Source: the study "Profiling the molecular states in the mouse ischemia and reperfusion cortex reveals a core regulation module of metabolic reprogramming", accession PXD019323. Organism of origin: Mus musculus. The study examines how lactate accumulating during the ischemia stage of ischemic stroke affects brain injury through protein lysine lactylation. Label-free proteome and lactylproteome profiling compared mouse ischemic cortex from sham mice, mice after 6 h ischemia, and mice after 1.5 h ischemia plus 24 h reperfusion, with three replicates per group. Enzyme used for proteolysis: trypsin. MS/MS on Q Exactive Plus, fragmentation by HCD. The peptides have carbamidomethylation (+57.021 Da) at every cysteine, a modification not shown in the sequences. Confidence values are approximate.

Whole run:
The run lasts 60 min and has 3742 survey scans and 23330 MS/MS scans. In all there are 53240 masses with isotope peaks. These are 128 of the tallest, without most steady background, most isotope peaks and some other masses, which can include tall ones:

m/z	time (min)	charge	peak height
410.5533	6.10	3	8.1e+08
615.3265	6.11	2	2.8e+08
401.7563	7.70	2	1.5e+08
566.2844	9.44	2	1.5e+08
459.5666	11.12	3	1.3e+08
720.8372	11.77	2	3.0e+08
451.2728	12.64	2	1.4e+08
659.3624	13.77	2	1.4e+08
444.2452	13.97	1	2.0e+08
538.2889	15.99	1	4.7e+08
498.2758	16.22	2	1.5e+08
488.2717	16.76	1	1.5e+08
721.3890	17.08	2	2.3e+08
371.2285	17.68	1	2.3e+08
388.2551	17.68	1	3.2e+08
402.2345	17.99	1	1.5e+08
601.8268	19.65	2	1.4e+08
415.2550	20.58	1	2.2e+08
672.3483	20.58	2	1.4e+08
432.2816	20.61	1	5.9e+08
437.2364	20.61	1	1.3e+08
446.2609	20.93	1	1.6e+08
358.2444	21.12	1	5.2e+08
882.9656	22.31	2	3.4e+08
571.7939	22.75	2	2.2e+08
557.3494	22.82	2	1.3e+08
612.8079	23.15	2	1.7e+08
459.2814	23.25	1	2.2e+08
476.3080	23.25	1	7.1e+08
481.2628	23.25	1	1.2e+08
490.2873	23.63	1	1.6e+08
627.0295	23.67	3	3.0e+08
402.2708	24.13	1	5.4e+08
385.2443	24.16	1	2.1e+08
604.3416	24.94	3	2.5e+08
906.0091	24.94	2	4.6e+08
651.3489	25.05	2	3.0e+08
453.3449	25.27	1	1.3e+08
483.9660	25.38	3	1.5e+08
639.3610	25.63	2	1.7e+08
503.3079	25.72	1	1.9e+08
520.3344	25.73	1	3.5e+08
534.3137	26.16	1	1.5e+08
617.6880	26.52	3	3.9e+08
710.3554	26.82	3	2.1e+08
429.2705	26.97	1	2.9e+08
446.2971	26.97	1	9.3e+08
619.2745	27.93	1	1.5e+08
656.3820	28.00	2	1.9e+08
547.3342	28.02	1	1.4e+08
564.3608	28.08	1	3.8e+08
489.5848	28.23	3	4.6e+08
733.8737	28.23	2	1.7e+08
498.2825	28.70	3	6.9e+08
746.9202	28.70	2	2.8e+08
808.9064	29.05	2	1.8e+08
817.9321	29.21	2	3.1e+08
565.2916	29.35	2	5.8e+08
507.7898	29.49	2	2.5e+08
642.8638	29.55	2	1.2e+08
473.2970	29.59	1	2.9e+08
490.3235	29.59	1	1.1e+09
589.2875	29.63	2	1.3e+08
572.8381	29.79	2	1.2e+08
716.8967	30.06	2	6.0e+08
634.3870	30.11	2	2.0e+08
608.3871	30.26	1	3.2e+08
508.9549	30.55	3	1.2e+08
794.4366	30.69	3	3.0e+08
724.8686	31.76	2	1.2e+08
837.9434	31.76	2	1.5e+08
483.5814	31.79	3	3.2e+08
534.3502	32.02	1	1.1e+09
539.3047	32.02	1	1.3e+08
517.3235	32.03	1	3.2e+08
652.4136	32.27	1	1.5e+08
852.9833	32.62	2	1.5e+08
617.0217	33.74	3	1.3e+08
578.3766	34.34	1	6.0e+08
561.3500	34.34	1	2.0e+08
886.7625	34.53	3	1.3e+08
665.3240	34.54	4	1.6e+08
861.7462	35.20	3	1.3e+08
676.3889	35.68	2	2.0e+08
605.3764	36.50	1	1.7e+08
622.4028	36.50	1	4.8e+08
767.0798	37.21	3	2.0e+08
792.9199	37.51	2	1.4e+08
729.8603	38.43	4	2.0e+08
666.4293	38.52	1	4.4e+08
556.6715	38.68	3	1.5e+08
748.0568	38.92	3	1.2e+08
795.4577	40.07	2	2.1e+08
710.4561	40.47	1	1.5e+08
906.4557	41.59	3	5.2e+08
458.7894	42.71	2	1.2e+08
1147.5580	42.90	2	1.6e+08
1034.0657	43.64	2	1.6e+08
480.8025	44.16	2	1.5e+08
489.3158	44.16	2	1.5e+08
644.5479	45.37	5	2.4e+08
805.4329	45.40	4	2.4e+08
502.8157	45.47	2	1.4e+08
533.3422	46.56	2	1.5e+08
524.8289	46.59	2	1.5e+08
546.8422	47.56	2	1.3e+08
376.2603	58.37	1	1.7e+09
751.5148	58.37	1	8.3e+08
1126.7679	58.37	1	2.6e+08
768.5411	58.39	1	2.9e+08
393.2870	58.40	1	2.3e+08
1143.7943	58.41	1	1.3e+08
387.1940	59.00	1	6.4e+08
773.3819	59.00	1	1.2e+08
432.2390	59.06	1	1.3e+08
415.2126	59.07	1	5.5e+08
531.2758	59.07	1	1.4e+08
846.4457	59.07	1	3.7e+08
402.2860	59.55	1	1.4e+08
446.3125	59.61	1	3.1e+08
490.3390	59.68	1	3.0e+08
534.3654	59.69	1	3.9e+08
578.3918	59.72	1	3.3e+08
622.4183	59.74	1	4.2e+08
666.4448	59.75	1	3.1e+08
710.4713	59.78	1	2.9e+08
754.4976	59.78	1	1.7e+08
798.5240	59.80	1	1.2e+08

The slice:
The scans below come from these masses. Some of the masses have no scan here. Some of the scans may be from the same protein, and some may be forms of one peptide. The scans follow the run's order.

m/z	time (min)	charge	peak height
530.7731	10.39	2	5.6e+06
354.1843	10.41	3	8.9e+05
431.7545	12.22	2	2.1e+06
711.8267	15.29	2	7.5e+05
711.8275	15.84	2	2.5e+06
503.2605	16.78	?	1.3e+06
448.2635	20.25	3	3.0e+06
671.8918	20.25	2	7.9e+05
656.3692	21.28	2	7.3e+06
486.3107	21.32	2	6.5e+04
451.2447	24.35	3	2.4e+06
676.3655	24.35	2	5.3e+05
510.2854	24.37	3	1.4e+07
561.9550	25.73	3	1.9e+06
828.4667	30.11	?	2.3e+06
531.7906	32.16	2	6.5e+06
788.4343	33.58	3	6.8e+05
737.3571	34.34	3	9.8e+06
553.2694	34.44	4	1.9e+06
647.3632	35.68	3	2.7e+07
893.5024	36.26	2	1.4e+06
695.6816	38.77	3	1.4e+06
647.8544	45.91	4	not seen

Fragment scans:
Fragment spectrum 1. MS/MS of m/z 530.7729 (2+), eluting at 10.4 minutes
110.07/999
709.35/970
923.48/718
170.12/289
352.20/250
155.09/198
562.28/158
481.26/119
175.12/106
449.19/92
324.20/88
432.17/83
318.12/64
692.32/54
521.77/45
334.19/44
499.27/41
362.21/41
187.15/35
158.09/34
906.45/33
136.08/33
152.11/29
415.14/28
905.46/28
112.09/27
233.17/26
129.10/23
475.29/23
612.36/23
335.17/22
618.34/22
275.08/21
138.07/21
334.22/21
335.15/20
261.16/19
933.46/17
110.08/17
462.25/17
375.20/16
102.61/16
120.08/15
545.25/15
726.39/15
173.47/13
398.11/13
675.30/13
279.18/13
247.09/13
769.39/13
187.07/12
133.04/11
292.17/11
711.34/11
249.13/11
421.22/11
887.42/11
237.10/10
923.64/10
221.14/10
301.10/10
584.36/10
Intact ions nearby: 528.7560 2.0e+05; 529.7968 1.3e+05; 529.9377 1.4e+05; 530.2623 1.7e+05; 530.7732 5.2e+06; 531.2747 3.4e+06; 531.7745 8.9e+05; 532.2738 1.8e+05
Ions assigned: y1 = 175.12, y2 = 335.15, y3 = 449.19, y4 = 562.28, y5 = 709.35, y6 = 923.48, y6++ = 462.25, b2 = 352.20, b3 = 499.27, b4 = 612.36, b5 = 726.39, y1-NH3 = 158.09, y2-NH3 = 318.12, y3-NH3 = 432.17, y4-NH3 = 545.25, y5-NH3 = 692.32, y6-NH3 = 906.45, b2-H2O = 334.19, b2-NH3 = 335.17, b3-H2O = 481.26, a2 = 324.20, a4 = 584.36, prec-H2O++ = 521.77, FI-CO internal = 233.17, NC-CO internal = 247.09, FI internal = 261.16, NC internal = 275.08, K[+86.0368]F internal = 362.21, FIN internal = 375.20, K[+86.0368]FI internal = 475.29, Imm-H = 110.07, Imm-R-NH3 = 112.09, Imm-F = 120.08, Imm-C(cam) = 133.04
Ranking:
1) HK[+86.0368]FINCR (prob. 90%)

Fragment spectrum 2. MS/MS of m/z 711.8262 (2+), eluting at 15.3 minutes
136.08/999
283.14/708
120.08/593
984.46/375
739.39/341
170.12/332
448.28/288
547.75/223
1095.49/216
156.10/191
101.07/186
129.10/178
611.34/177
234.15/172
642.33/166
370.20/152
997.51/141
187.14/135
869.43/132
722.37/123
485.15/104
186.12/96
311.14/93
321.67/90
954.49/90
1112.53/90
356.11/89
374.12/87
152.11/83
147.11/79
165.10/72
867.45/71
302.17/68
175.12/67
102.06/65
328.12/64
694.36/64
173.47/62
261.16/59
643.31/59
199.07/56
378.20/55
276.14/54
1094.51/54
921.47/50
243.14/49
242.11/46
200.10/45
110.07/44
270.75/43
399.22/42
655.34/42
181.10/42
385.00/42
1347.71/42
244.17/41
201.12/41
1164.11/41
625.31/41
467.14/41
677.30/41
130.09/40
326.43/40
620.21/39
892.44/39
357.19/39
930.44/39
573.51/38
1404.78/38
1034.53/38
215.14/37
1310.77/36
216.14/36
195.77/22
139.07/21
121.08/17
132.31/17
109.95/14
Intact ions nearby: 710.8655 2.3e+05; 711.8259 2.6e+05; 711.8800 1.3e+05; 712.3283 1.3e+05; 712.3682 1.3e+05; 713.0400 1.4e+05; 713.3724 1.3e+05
Ions assigned: y1 = 147.11, y2 = 234.15, y3 = 448.28, y4 = 611.34, y6 = 869.43, y7 = 984.46, y8 = 1112.53, b2 = 311.14, y1-H2O = 129.10, y1-NH3 = 130.09, y2-H2O = 216.14, y5-H2O = 722.37, y8-H2O = 1094.51, y8-NH3 = 1095.49, y8-H2O++ = 547.75, a2 = 283.14, FQ internal = 276.14, K[+86.0368]S internal = 302.17, DEE-H2O internal = 356.11, DEE internal = 374.12, YK[+86.0368] internal = 378.20, Imm-Q = 101.07, Imm-E = 102.06, Imm-F = 120.08, Imm-Y = 136.08, Imm-F M+1 = 121.08
Ranking:
1) YFQDEEYK[+86.0368]SK (prob. 90%)

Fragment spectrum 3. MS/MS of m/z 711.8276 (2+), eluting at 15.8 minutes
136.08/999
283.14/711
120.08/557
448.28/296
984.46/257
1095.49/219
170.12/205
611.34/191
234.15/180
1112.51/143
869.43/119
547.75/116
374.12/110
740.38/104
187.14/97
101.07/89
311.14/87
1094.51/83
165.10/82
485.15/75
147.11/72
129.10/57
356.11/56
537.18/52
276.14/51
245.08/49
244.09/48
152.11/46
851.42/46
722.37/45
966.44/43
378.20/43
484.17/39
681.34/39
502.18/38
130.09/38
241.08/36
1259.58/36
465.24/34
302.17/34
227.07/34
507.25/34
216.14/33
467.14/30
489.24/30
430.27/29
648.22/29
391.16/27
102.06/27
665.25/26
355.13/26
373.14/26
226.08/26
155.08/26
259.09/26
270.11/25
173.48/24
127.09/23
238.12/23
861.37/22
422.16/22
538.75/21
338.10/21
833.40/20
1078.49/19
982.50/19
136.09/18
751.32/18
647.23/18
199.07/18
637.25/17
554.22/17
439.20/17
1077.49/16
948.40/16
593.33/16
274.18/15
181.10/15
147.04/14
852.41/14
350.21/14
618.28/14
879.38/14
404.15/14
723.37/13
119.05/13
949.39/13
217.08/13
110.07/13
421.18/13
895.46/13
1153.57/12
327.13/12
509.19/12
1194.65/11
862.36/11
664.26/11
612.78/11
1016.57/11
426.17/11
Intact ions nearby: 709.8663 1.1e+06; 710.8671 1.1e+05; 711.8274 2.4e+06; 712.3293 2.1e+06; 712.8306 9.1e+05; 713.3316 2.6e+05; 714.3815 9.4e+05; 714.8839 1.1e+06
Same precursor as scan 2. Recurring here: that scan's b2, y1, y2, y3, y4, y6, y7 and y8.
Ions assigned: y1 = 147.11, y2 = 234.15, y3 = 448.28, y4 = 611.34, y5 = 740.38, y6 = 869.43, y7 = 984.46, y8 = 1112.51, y9 = 1259.58, b2 = 311.14, b3 = 439.20, y1-H2O = 129.10, y1-NH3 = 130.09, y2-H2O = 216.14, y3-H2O = 430.27, y4-H2O = 593.33, y5-H2O = 722.37, y6-H2O = 851.42, y7-H2O = 966.44, y8-H2O = 1094.51, y8-NH3 = 1095.49, y8-H2O++ = 547.75, a2 = 283.14, DE-CO internal = 217.08, DE-H2O internal = 227.07, EE-H2O internal = 241.08, QD internal = 244.09, DE internal = 245.08, EE internal = 259.09, K[+86.0368]S-CO internal = 274.18, FQ internal = 276.14, K[+86.0368]S internal = 302.17, YK[+86.0368]-CO internal = 350.21, QDE-H2O internal = 355.13, DEE-H2O internal = 356.11, QDE internal = 373.14, DEE internal = 374.12, YK[+86.0368] internal = 378.20, FQD internal = 391.16, YK[+86.0368]S internal = 465.24, EYK[+86.0368]-H2O internal = 489.24, QDEE internal = 502.18, EYK[+86.0368] internal = 507.25, DEEY internal = 537.18, Imm-Q = 101.07, Imm-E = 102.06, Imm-F = 120.08, Imm-Y = 136.08
Ranking:
1) YFQDEEYK[+86.0368]SK (prob. 90%)

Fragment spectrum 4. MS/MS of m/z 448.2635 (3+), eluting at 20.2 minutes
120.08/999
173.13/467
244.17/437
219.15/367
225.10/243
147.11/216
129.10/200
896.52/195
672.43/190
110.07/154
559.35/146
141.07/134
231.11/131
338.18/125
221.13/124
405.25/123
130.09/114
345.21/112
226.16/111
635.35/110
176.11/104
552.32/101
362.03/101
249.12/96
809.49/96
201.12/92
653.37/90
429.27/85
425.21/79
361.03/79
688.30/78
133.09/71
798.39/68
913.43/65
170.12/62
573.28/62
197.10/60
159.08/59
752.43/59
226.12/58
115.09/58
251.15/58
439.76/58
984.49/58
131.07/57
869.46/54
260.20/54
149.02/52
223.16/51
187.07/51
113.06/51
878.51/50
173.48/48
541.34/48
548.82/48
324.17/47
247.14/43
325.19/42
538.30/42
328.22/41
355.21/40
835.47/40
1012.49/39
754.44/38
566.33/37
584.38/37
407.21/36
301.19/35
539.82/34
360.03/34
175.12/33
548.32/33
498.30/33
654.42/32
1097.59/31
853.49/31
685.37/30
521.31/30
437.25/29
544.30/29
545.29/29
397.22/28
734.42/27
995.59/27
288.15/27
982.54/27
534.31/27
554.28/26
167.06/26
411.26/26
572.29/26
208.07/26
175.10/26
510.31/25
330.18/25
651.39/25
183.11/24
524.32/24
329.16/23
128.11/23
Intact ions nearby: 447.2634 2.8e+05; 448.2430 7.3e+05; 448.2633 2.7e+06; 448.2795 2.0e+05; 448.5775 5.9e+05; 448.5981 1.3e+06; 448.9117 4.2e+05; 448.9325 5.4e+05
Ions assigned: y1 = 147.11, y2 = 244.17, y3 = 345.21, y4 = 559.35, y5 = 672.43, y6 = 809.49, y6++ = 405.25, y7 = 896.52, y8 = 995.59, y8++ = 498.30, y9++ = 548.82, b2 = 247.14, y1-H2O = 129.10, y1-NH3 = 130.09, y2-H2O = 226.16, y4-H2O = 541.34, y5-H2O = 654.42, y7-H2O = 878.51, y7-H2O++ = 439.76, y9-H2O++ = 539.82, b3-H2O = 330.18, a2 = 219.15, TV-CO internal = 173.13, TV-H2O internal = 183.11, SH-CO internal = 197.10, TV internal = 201.12, FT-CO internal = 221.13, HI-CO internal = 223.16, SH internal = 225.10, FT-H2O internal = 231.11, FT internal = 249.12, HI internal = 251.15, VSH internal = 324.17, IK[+86.0368] internal = 328.22, SHI internal = 338.18, TVSH internal = 425.21, IK[+86.0368]T internal = 429.27, VSHI internal = 437.25, SHIK[+86.0368] internal = 552.32, HIK[+86.0368]T internal = 566.33, Imm-H = 110.07, Imm-F = 120.08
Ranking:
1) VFTVSHIK[+86.0368]TPK (prob. 90%)

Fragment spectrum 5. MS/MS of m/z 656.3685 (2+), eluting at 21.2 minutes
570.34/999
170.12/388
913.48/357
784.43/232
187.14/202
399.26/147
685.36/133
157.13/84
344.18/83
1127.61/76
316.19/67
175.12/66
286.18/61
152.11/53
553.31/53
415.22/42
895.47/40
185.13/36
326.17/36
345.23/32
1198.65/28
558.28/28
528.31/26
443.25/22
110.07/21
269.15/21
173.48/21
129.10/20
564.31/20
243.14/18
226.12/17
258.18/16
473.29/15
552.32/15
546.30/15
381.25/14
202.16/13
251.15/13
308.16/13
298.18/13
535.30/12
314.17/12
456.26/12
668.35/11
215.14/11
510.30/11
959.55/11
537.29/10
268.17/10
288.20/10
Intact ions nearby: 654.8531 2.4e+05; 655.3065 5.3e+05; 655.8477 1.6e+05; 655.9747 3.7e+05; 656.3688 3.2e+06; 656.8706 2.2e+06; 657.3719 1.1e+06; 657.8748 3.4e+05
Ions assigned: y1 = 175.12, y2 = 288.20, y3 = 345.23, y4 = 473.29, y5 = 570.34, y6 = 685.36, y7 = 784.43, y8 = 913.48, y9 = 1127.61, y9++ = 564.31, y10 = 1198.65, b2 = 185.13, b3 = 399.26, b4 = 528.31, y4-NH3 = 456.26, y5-NH3 = 553.31, y8-H2O = 895.47, b3-H2O = 381.25, a2 = 157.13, PQ internal = 226.12, AK[+86.0368]-CO internal = 258.18, AK[+86.0368] internal = 286.18, K[+86.0368]E-CO internal = 316.19, K[+86.0368]E-H2O internal = 326.17, K[+86.0368]E internal = 344.18, AK[+86.0368]E internal = 415.22, K[+86.0368]EV internal = 443.25, K[+86.0368]EVD internal = 558.28
Ranking:
1) LAK[+86.0368]EVDPQGLR (prob. 90%)

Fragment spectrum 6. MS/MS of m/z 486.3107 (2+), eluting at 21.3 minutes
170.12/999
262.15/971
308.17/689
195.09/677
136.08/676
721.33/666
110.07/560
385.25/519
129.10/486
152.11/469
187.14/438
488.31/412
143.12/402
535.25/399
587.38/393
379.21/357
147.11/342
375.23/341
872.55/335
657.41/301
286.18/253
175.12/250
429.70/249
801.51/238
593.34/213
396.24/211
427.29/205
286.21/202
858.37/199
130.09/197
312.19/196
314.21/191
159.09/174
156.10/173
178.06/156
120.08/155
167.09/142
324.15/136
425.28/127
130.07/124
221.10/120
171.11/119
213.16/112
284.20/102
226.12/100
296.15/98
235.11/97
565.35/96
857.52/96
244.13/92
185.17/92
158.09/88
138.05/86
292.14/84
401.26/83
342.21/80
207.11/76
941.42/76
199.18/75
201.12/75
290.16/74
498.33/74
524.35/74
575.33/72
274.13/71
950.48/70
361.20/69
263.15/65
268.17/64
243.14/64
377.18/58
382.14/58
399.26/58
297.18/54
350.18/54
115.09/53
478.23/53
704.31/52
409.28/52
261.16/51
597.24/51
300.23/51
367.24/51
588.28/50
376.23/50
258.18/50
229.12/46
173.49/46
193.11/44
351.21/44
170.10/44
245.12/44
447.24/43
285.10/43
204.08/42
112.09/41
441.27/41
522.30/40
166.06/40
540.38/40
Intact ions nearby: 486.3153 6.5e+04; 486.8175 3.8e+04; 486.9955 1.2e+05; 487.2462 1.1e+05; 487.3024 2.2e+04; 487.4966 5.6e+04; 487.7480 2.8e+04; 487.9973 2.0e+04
Ions assigned: y1 = 147.11, y3 = 375.23, y4 = 488.31, y5 = 587.38, y6 = 801.51, y6++ = 401.26, y7 = 872.55, b2 = 171.11, b3 = 385.25, y1-H2O = 129.10, y1-NH3 = 130.09, y2-H2O = 244.13, b3-H2O = 367.24, a2 = 143.12
Ranking:
1) VAK[+86.0368]VLLDK (prob. 90%)

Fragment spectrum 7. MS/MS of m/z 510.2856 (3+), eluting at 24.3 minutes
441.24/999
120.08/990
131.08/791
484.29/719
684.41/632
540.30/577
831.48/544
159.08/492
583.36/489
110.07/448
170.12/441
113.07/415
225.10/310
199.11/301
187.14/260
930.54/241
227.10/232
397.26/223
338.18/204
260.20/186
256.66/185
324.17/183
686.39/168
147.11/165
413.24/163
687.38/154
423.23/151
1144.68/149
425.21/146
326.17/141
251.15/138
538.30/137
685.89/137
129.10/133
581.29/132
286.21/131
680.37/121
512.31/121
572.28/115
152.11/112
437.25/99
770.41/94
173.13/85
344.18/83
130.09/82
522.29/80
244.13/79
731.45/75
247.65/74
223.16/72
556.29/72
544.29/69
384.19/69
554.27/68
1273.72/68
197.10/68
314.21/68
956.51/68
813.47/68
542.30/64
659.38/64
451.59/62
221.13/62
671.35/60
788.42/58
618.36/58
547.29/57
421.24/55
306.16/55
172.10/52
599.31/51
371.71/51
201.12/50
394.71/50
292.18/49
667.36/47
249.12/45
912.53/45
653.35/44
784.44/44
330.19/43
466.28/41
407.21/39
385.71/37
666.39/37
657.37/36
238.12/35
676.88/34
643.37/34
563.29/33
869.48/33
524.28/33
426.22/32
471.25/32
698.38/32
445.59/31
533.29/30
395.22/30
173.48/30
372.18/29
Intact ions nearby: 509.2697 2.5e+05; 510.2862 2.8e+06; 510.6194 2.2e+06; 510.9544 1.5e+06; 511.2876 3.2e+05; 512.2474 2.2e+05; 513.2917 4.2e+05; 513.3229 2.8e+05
Ions assigned: y1 = 147.11, y2 = 260.20, y3 = 397.26, y4 = 484.29, y5 = 583.36, y5++ = 292.18, y6 = 684.41, y7 = 831.48, y8 = 930.54, y9 = 1144.68, y10 = 1273.72, y11++ = 685.89, b2 = 159.08, b5 = 599.31, b6 = 698.38, b7++ = 423.23, y1-H2O = 129.10, y1-NH3 = 130.09, y4-H2O = 466.28, y6-H2O = 666.39, y7-H2O = 813.47, y8-H2O = 912.53, y11-H2O++ = 676.88, b3-H2O = 238.12, b5-H2O = 581.29, b6-H2O = 680.37, a2 = 131.08, TV-CO internal = 173.13, SH-CO internal = 197.10, TP internal = 199.11, TV internal = 201.12, FT-CO internal = 221.13, HI-CO internal = 223.16, SH internal = 225.10, PE internal = 227.10, FT internal = 249.12, HI internal = 251.15, K[+86.0368]V-CO internal = 286.21, VSH-H2O internal = 306.16, K[+86.0368]V internal = 314.21, VSH internal = 324.17, EK[+86.0368]-H2O internal = 326.17, SHI internal = 338.18, EK[+86.0368] internal = 344.18, TVSH internal = 425.21, VSHI internal = 437.25, PEK[+86.0368] internal = 441.24, PEK[+86.0368]V internal = 540.30, PEK[+86.0368]VF internal = 687.38, PEK[+86.0368]VFT internal = 788.42, Imm-H = 110.07, Imm-F = 120.08, y11++ M+1 = 686.39
Ranking:
1) GTPEK[+86.0368]VFTVSHIK (prob. 90%)

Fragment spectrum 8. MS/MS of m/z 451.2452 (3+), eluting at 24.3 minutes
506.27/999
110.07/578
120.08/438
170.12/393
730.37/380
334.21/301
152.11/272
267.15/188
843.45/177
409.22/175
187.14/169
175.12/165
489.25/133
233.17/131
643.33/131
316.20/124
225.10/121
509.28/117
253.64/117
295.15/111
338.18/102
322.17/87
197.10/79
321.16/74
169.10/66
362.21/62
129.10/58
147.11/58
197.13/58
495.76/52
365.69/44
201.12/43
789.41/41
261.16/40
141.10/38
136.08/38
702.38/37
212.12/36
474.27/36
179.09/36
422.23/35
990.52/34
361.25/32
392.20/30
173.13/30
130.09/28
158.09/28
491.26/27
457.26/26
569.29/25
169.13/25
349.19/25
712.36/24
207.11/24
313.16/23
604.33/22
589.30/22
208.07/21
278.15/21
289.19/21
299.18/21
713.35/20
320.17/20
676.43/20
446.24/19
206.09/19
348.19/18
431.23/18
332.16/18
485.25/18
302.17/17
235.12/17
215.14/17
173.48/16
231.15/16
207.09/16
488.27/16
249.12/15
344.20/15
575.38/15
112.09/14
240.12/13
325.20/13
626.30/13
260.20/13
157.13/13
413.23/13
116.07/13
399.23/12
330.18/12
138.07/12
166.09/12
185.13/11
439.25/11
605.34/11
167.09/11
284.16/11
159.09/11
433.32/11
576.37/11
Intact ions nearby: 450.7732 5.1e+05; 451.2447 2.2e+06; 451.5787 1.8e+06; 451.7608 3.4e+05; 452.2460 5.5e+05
Ions assigned: y1 = 175.12, y2 = 338.18, y3 = 409.22, y4 = 506.27, y4++ = 253.64, y5 = 643.33, y5++ = 322.17, y6 = 730.37, y6++ = 365.69, y7 = 843.45, y7++ = 422.23, y8 = 990.52, y8++ = 495.76, y9++ = 569.29, b2 = 362.21, b3 = 509.28, b9++ = 589.30, y1-NH3 = 158.09, y2-H2O = 320.17, y2-NH3 = 321.16, y3-NH3 = 392.20, y4-H2O = 488.27, y4-NH3 = 489.25, y5-NH3 = 626.30, y6-H2O = 712.36, y6-NH3 = 713.35, y7-H2O++ = 413.23, b2-H2O = 344.20, b3-H2O = 491.26, b4-NH3 = 605.34, a1 = 187.14, a2 = 334.21, PA-CO internal = 141.10, PA internal = 169.10, LS-CO internal = 173.13, SH-CO internal = 197.10, LS internal = 201.12, SH-H2O internal = 207.09, SH internal = 225.10, FL-CO internal = 233.17, HP internal = 235.12, FL internal = 261.16, FF-CO internal = 267.15, FF internal = 295.15, FLS-H2O internal = 330.18, PAY internal = 332.16, FLS internal = 348.19, FLSH internal = 485.25, Imm-H = 110.07, Imm-R-NH3 = 112.09, Imm-F = 120.08, Imm-Y = 136.08
Ranking:
1) K[+86.0368]FFLSHPAYR (prob. 90%)

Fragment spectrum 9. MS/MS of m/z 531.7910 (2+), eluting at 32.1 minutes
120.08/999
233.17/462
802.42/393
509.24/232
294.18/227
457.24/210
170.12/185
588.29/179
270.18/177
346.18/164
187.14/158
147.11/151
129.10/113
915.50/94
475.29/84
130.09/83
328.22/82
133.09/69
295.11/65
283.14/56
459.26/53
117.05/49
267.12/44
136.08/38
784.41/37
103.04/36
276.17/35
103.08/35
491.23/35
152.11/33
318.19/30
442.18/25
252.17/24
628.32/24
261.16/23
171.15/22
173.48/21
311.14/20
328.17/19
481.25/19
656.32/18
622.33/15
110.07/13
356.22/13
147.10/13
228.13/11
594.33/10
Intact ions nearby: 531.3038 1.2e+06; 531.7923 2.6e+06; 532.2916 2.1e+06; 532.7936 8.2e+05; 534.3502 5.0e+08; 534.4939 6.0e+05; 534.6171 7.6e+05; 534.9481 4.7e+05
Ions assigned: y1 = 147.11, y2 = 294.18, y3 = 457.24, y4 = 588.29, y5 = 802.42, y6 = 915.50, b2 = 261.16, b3 = 475.29, y1-H2O = 129.10, y1-NH3 = 130.09, y2-H2O = 276.17, a2 = 233.17, MY-CO internal = 267.12, YF-CO internal = 283.14, MY internal = 295.11, YF internal = 311.14, K[+86.0368]M-CO internal = 318.19, IK[+86.0368] internal = 328.22, K[+86.0368]M internal = 346.18, MYF internal = 442.18, IK[+86.0368]M internal = 459.26, K[+86.0368]MY internal = 509.24, IK[+86.0368]MY internal = 622.33, K[+86.0368]MYF internal = 656.32, Imm-F = 120.08, Imm-Y = 136.08
Ranking:
1) FIK[+86.0368]MYFK (prob. 90%)

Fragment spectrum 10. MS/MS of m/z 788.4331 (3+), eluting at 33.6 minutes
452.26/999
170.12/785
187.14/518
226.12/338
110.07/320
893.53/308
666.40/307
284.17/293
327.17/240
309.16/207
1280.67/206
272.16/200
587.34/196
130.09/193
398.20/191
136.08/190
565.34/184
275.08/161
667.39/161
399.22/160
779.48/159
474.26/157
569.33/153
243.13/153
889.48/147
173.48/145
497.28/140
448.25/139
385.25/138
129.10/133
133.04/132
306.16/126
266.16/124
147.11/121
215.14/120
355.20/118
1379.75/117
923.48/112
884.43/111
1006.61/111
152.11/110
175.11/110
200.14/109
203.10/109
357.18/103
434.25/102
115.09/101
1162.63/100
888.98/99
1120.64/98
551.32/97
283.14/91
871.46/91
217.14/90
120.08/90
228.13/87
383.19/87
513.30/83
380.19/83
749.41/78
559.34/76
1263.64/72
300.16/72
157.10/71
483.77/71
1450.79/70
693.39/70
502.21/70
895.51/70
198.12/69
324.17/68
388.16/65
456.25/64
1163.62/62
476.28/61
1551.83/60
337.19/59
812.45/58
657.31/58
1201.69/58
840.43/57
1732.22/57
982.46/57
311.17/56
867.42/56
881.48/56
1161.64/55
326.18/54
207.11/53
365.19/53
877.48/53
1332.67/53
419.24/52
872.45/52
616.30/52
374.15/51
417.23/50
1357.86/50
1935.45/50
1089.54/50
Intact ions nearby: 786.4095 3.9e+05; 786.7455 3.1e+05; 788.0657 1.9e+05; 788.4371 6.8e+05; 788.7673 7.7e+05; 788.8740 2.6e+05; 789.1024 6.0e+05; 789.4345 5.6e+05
Ions assigned: y1 = 147.11, y2 = 284.17, y4 = 452.26, y5 = 565.34, y6 = 666.40, y7 = 779.48, y8 = 893.53, y9 = 1006.61, y10 = 1120.64, y11 = 1280.67, y12 = 1379.75, y13 = 1450.79, y14 = 1551.83, y16++ = 888.98, b2 = 203.10, b3 = 417.23, b4 = 474.26, b5 = 587.34, b7 = 812.45, y1-H2O = 129.10, y1-NH3 = 130.09, y2-H2O = 266.16, y4-H2O = 434.25, y11-NH3 = 1263.64, b3-H2O = 399.22, b4-H2O = 456.25, b5-H2O = 569.33, b8-H2O++ = 448.25, b9-H2O++ = 483.77, a2 = 175.11, a5 = 559.34, TAV internal = 272.16, PAH internal = 306.16, PQT-H2O internal = 309.16, PQT internal = 327.17, VCN internal = 374.15, K[+86.0368]GL internal = 385.25, CNL internal = 388.16, PQTA internal = 398.20, LPAH internal = 419.24, PQTAV internal = 497.28, CNLN internal = 502.21, Imm-H = 110.07, Imm-C(cam) = 133.04, y16++ M+1 = 889.48
Ranking:
1) TTK[+86.0368]GLPQTAVCNLNITLPAHK (prob. 90%)

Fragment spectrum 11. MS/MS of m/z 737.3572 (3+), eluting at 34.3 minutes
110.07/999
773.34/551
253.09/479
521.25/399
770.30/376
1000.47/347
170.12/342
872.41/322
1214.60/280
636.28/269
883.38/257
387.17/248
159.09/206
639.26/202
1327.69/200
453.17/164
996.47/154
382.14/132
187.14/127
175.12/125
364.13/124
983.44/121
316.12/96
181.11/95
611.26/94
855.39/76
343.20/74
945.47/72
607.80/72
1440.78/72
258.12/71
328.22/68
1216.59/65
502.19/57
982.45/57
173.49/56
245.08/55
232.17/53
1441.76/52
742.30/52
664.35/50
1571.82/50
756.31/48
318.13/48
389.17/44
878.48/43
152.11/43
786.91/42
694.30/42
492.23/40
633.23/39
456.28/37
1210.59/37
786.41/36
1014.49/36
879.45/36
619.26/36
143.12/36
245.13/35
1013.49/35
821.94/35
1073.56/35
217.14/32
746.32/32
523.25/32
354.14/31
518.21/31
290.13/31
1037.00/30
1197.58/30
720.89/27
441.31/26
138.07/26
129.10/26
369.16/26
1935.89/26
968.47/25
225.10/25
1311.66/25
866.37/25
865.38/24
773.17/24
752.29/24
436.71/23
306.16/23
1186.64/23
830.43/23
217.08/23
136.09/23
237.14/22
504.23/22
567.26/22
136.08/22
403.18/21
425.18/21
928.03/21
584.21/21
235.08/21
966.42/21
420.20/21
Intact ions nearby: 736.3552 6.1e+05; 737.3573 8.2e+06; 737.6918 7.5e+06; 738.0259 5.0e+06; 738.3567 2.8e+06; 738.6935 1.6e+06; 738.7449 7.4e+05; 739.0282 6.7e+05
Ions assigned: y1 = 175.12, y2 = 306.16, y3 = 420.20, y4 = 521.25, y5 = 636.28, y6 = 773.34, y6++ = 387.17, y7 = 872.41, y7++ = 436.71, y8 = 1000.47, y9 = 1214.60, y9++ = 607.80, y10 = 1327.69, y10++ = 664.35, y11 = 1440.78, y11++ = 720.89, y12 = 1571.82, y12++ = 786.41, y13++ = 879.45, y16++ = 1037.00, b2 = 253.09, b3 = 382.14, b4 = 453.17, b5 = 639.26, b6 = 770.30, b7 = 883.38, b8 = 996.47, b9 = 1210.59, y3-NH3 = 403.18, y5-NH3 = 619.26, y6-NH3 = 756.31, y7-NH3 = 855.39, y8-H2O = 982.45, y8-NH3 = 983.44, y8-NH3++ = 492.23, y9-NH3 = 1197.58, b2-H2O = 235.08, b3-H2O = 364.13, b6-H2O = 752.29, b7-H2O = 865.38, a2 = 225.10, a3 = 354.14, a4 = 425.18, a5 = 611.26, a6 = 742.30, a8 = 968.47, DT internal = 217.08, MI-CO internal = 217.14, VH internal = 237.14, DE internal = 245.08, MI internal = 245.13, AW internal = 258.12, WM-CO internal = 290.13, DEA internal = 316.12, WM internal = 318.13, LK[+86.0368] internal = 328.22, K[+86.0368]Q internal = 343.20, AWM internal = 389.17, ILK[+86.0368] internal = 441.31, LK[+86.0368]Q internal = 456.28, EAWM internal = 518.21, Imm-H = 110.07, Imm-W = 159.09, y12++ M+1 = 786.91
Ranking:
1) HDEAWMILK[+86.0368]QVHDTNMR (prob. 90%)

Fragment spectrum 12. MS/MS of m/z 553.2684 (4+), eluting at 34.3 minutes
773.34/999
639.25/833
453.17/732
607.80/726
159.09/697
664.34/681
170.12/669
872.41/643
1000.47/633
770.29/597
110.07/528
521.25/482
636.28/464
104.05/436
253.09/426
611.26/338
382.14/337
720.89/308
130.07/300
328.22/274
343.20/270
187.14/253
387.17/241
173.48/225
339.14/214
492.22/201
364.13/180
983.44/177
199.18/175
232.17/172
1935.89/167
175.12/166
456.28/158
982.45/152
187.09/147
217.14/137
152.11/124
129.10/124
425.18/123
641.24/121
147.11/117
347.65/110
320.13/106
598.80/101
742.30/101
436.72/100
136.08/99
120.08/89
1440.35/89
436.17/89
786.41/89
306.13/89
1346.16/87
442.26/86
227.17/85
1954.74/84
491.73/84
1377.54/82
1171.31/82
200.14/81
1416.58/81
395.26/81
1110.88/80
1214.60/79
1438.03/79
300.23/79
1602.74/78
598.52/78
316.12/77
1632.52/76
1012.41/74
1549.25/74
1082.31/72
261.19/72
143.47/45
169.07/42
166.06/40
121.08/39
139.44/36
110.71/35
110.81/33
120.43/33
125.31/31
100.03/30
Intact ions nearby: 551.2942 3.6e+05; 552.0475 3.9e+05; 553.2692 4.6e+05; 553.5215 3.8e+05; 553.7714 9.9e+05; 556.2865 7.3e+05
Same neutral mass as scan 11, at another charge and at about the same time. Shared peaks include scan 11's y6++, y7, y8, y9, y9++, y10++, y11++ and y12++.
Ions assigned: y1 = 175.12, y4 = 521.25, y5 = 636.28, y6 = 773.34, y6++ = 387.17, y7 = 872.41, y8 = 1000.47, y9 = 1214.60, y9++ = 607.80, y10++ = 664.34, y11++ = 720.89, y12++ = 786.41, b2 = 253.09, b3 = 382.14, b4 = 453.17, b5 = 639.25, b5++ = 320.13, b6 = 770.29, y8-H2O = 982.45, y8-NH3 = 983.44, y8-H2O++ = 491.73, y8-NH3++ = 492.22, y9-H2O++ = 598.80, b3-H2O = 364.13, a4 = 425.18, a5 = 611.26, a6 = 742.30, DEA internal = 316.12, LK[+86.0368] internal = 328.22, K[+86.0368]Q internal = 343.20, LK[+86.0368]Q internal = 456.28, Imm-M = 104.05, Imm-H = 110.07, Imm-W = 159.09
Ranking:
1) HDEAWMILK[+86.0368]QVHDTNMR (prob. 90%)

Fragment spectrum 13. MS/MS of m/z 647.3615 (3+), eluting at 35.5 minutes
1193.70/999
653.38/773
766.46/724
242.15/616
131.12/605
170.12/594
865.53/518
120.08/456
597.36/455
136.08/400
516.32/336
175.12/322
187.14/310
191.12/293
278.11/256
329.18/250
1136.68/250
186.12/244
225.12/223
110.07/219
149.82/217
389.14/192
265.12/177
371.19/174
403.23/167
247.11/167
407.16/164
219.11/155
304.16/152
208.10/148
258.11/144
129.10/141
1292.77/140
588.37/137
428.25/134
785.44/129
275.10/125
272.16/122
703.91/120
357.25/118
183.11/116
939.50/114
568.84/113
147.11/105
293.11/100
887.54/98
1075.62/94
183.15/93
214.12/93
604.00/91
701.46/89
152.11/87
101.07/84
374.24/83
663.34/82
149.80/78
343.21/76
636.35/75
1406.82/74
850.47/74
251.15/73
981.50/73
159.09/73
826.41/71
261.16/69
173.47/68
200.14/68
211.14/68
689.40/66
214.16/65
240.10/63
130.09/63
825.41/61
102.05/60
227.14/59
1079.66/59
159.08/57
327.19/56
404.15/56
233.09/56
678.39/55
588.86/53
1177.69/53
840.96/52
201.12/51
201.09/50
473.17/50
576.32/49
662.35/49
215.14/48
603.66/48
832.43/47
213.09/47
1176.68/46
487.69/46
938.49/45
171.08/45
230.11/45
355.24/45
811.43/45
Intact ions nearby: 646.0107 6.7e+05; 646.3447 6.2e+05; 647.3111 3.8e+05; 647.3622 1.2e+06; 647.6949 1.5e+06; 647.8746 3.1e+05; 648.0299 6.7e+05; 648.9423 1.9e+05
Ions assigned: y1 = 175.12, y2 = 304.16, y3 = 403.23, y4 = 516.32, y5 = 653.38, y5++ = 327.19, y6 = 766.46, y7 = 865.53, y8 = 1079.66, y9 = 1136.68, y9++ = 568.84, y10 = 1193.70, y10++ = 597.36, y11 = 1292.77, y12 = 1406.82, y12++ = 703.91, y13++ = 785.44, b2 = 242.15, b3 = 371.19, y5-NH3 = 636.35, y10-NH3 = 1176.68, y14-H2O++ = 840.96, b2-NH3 = 225.12, a2 = 214.16, NV-CO internal = 186.12, NV internal = 214.12, QE-CO internal = 230.11, QE-H2O internal = 240.10, IH internal = 251.15, QE internal = 258.11, EY-CO internal = 265.12, EY-H2O internal = 275.10, YN internal = 278.11, EY internal = 293.11, GGK[+86.0368] internal = 329.18, EYN-H2O internal = 389.14, EYN internal = 407.16, VGGK[+86.0368] internal = 428.25, Imm-Q = 101.07, Imm-E = 102.05, Imm-H = 110.07, Imm-Y = 136.08, y10-NH3 M+1 = 1177.69
Ranking:
1) LQEYNVGGK[+86.0368]VIHLVER (prob. 90%)

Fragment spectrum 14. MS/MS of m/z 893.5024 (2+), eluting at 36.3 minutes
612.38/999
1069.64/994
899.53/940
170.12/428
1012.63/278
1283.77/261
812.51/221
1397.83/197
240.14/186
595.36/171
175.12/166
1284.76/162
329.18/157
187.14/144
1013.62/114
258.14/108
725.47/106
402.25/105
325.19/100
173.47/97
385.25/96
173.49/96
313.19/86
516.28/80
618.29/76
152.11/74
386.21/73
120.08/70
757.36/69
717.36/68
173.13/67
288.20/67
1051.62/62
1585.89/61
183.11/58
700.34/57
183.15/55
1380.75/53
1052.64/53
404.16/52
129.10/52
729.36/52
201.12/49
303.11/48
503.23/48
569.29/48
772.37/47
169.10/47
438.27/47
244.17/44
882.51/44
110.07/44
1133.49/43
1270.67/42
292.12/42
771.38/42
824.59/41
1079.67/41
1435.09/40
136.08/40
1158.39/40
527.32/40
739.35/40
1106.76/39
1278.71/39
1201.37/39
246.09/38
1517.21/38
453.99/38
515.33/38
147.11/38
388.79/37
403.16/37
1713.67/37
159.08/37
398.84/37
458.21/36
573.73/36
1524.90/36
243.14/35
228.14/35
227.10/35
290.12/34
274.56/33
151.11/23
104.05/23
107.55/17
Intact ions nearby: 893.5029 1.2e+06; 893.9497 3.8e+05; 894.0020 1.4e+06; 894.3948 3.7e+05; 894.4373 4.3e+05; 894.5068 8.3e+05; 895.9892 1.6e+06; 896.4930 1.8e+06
Ions assigned: y1 = 175.12, y2 = 288.20, y3 = 402.25, y4 = 515.33, y5 = 612.38, y6 = 725.47, y7 = 812.51, y8 = 899.53, y9 = 1012.63, y10 = 1069.64, y11 = 1283.77, y12 = 1397.83, y14 = 1585.89, b2 = 201.12, b3 = 258.14, b5 = 503.23, b6 = 717.36, y5-NH3 = 595.36, y8-NH3 = 882.51, y10-H2O = 1051.62, b2-H2O = 183.11, b3-H2O = 240.14, b6-NH3 = 700.34, b7-NH3 = 757.36, a2 = 173.13, TG internal = 159.08, MN internal = 246.09, TGM internal = 290.12, GMN internal = 303.11, PIN internal = 325.19, NK[+86.0368] internal = 329.18, K[+86.0368]GI internal = 385.25, NK[+86.0368]G internal = 386.21, TGMN internal = 404.16, IPIN internal = 438.27, Imm-M = 104.05
Ranking:
1) VTGMNK[+86.0368]GISSIPINLR (prob. 90%)

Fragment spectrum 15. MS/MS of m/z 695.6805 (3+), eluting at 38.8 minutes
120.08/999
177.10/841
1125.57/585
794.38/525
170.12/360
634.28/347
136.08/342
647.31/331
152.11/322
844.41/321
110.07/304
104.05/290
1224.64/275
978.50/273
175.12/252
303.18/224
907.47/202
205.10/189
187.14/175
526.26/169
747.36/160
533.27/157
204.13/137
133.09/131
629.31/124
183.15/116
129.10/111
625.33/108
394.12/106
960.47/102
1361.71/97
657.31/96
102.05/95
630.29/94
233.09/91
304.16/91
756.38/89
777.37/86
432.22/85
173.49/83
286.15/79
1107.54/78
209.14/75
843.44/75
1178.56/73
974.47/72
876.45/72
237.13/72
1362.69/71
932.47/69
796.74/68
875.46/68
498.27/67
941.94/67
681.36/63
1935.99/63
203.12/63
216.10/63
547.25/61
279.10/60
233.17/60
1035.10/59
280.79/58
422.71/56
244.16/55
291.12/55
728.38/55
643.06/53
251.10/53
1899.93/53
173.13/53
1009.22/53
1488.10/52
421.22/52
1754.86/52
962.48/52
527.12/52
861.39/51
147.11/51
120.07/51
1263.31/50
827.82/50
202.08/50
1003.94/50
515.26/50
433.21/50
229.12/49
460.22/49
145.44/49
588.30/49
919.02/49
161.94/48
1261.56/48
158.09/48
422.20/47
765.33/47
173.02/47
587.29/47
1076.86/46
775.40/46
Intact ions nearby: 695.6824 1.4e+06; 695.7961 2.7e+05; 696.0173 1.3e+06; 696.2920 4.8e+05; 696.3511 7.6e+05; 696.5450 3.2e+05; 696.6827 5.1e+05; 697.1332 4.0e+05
Ions assigned: y1 = 175.12, y2 = 303.18, y3 = 432.22, y4 = 533.27, y5 = 647.31, y6 = 794.38, y7 = 907.47, y8 = 978.50, y9 = 1125.57, y10 = 1224.64, y11 = 1361.71, y11++ = 681.36, y14++ = 875.46, b2 = 205.10, b7 = 861.39, b8 = 960.47, b9 = 1107.54, b10 = 1178.56, y1-NH3 = 158.09, y2-NH3 = 286.15, y4-H2O = 515.26, y5-H2O = 629.31, y5-NH3 = 630.29, y6-NH3 = 777.37, y15-NH3++ = 932.47, b7-H2O++ = 422.20, a2 = 177.10, HV-CO internal = 209.14, NT internal = 216.10, HV internal = 237.13, SSK[+86.0368]H internal = 526.26, Imm-E = 102.05, Imm-M = 104.05, Imm-H = 110.07, Imm-F = 120.08
Ranking:
1) GFMSSK[+86.0368]HVFALFNTEQR (prob. 90%)

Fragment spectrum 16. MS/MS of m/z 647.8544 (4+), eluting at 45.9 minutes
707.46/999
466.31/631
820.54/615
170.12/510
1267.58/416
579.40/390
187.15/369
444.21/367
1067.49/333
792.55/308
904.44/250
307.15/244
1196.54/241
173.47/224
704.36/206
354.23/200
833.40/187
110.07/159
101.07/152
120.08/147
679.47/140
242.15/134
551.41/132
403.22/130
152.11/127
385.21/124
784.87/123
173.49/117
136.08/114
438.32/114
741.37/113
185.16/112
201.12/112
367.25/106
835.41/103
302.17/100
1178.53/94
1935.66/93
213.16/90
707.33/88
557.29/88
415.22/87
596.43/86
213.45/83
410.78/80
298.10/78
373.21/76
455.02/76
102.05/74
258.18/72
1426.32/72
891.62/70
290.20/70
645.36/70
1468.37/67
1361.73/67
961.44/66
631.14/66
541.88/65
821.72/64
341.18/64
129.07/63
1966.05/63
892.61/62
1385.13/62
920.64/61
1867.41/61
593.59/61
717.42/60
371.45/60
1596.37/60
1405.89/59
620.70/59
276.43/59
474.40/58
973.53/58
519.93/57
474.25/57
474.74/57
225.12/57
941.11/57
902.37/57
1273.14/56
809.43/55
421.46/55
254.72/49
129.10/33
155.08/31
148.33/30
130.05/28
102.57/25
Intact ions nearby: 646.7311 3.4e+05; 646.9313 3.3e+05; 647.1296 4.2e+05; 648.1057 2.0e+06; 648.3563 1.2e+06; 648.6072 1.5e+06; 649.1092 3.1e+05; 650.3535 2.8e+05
Ions assigned: y2 = 307.15, y3 = 444.21, y4 = 557.29, y5 = 704.36, y6 = 833.40, y7 = 904.44, y8 = 1067.49, y9 = 1196.54, y10 = 1267.58, y11++ = 741.37, y12++ = 784.87, y13++ = 835.41, b3 = 367.25, b4 = 466.31, b5 = 579.40, b5++ = 290.20, b6 = 707.46, b6++ = 354.23, b7 = 820.54, b7++ = 410.78, y1-H2O = 129.10, y9-H2O = 1178.53, a5 = 551.41, a6 = 679.47, a7 = 792.55, LV-CO internal = 185.16, VT internal = 201.12, LV internal = 213.16, LQ internal = 242.15, HC internal = 298.10, SK[+86.0368] internal = 302.17, TSK[+86.0368]-H2O internal = 385.21, TSK[+86.0368] internal = 403.22, K[+86.0368]AE internal = 415.22, Imm-Q = 101.07, Imm-E = 102.05, Imm-H = 110.07, Imm-F = 120.08, Imm-Y = 136.08
Ranking:
1) RPLVLQLVTSK[+86.0368]AEYAEFLHCK (prob. 90%)

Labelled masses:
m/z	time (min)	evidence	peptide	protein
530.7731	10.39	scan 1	HK[+86.0368]FINCR	Sv2b
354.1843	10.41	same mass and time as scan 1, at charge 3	HK[+86.0368]FINCR	Sv2b
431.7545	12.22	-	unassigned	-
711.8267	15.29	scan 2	YFQDEEYK[+86.0368]SK	Sv2b
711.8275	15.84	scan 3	YFQDEEYK[+86.0368]SK	Sv2b
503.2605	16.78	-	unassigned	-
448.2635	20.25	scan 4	VFTVSHIK[+86.0368]TPK	Sv2b
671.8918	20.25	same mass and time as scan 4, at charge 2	VFTVSHIK[+86.0368]TPK	Sv2b
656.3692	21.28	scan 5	LAK[+86.0368]EVDPQGLR	Dnm3 (or a close relative)
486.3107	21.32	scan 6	VAK[+86.0368]VLLDK	Ank3 (or a close relative)
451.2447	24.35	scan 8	K[+86.0368]FFLSHPAYR	Dnm3 (or a close relative)
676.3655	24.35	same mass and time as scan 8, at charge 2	K[+86.0368]FFLSHPAYR	Dnm3 (or a close relative)
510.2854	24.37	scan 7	GTPEK[+86.0368]VFTVSHIK	Sv2b
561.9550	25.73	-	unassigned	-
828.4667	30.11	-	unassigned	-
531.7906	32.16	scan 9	FIK[+86.0368]MYFK	Sv2b
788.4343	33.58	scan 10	TTK[+86.0368]GLPQTAVCNLNITLPAHK	Ank3
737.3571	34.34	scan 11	HDEAWMILK[+86.0368]QVHDTNMR	Sv2b
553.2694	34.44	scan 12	HDEAWMILK[+86.0368]QVHDTNMR	Sv2b
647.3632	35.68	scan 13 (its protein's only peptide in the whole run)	LQEYNVGGK[+86.0368]VIHLVER	Bag6 (rests on one peptide)
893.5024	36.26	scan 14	VTGMNK[+86.0368]GISSIPINLR	Dnm3
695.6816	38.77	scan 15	GFMSSK[+86.0368]HVFALFNTEQR	Dnm3
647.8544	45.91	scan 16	RPLVLQLVTSK[+86.0368]AEYAEFLHCK	Dnm3

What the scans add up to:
- Scans 1, 2, 3, 4, 7, 9, 11 and 12: 6 peptides of Synaptic vesicle glycoprotein 2B (Sv2b, Q8BG39). These scans cover residues 310-326, 329-344, 417-426, 459-465 and 507-513 of its 683 residues.
- Scans 5, 8, 14, 15 and 16: 5 peptides of Dynamin-3 (Dnm3, Q8BZ98). These scans cover residues 67-87, 108-123, 189-199, 257-266 and 574-590 of its 863 residues. 2 of the peptides could also come from a close relative.
- Scans 6 and 10: 2 peptides of Ankyrin-3 (Ank3, G5E8K5). These scans cover residues 365-372 and 1421-1441 of its 1961 residues. 1 of the peptides could also come from a close relative.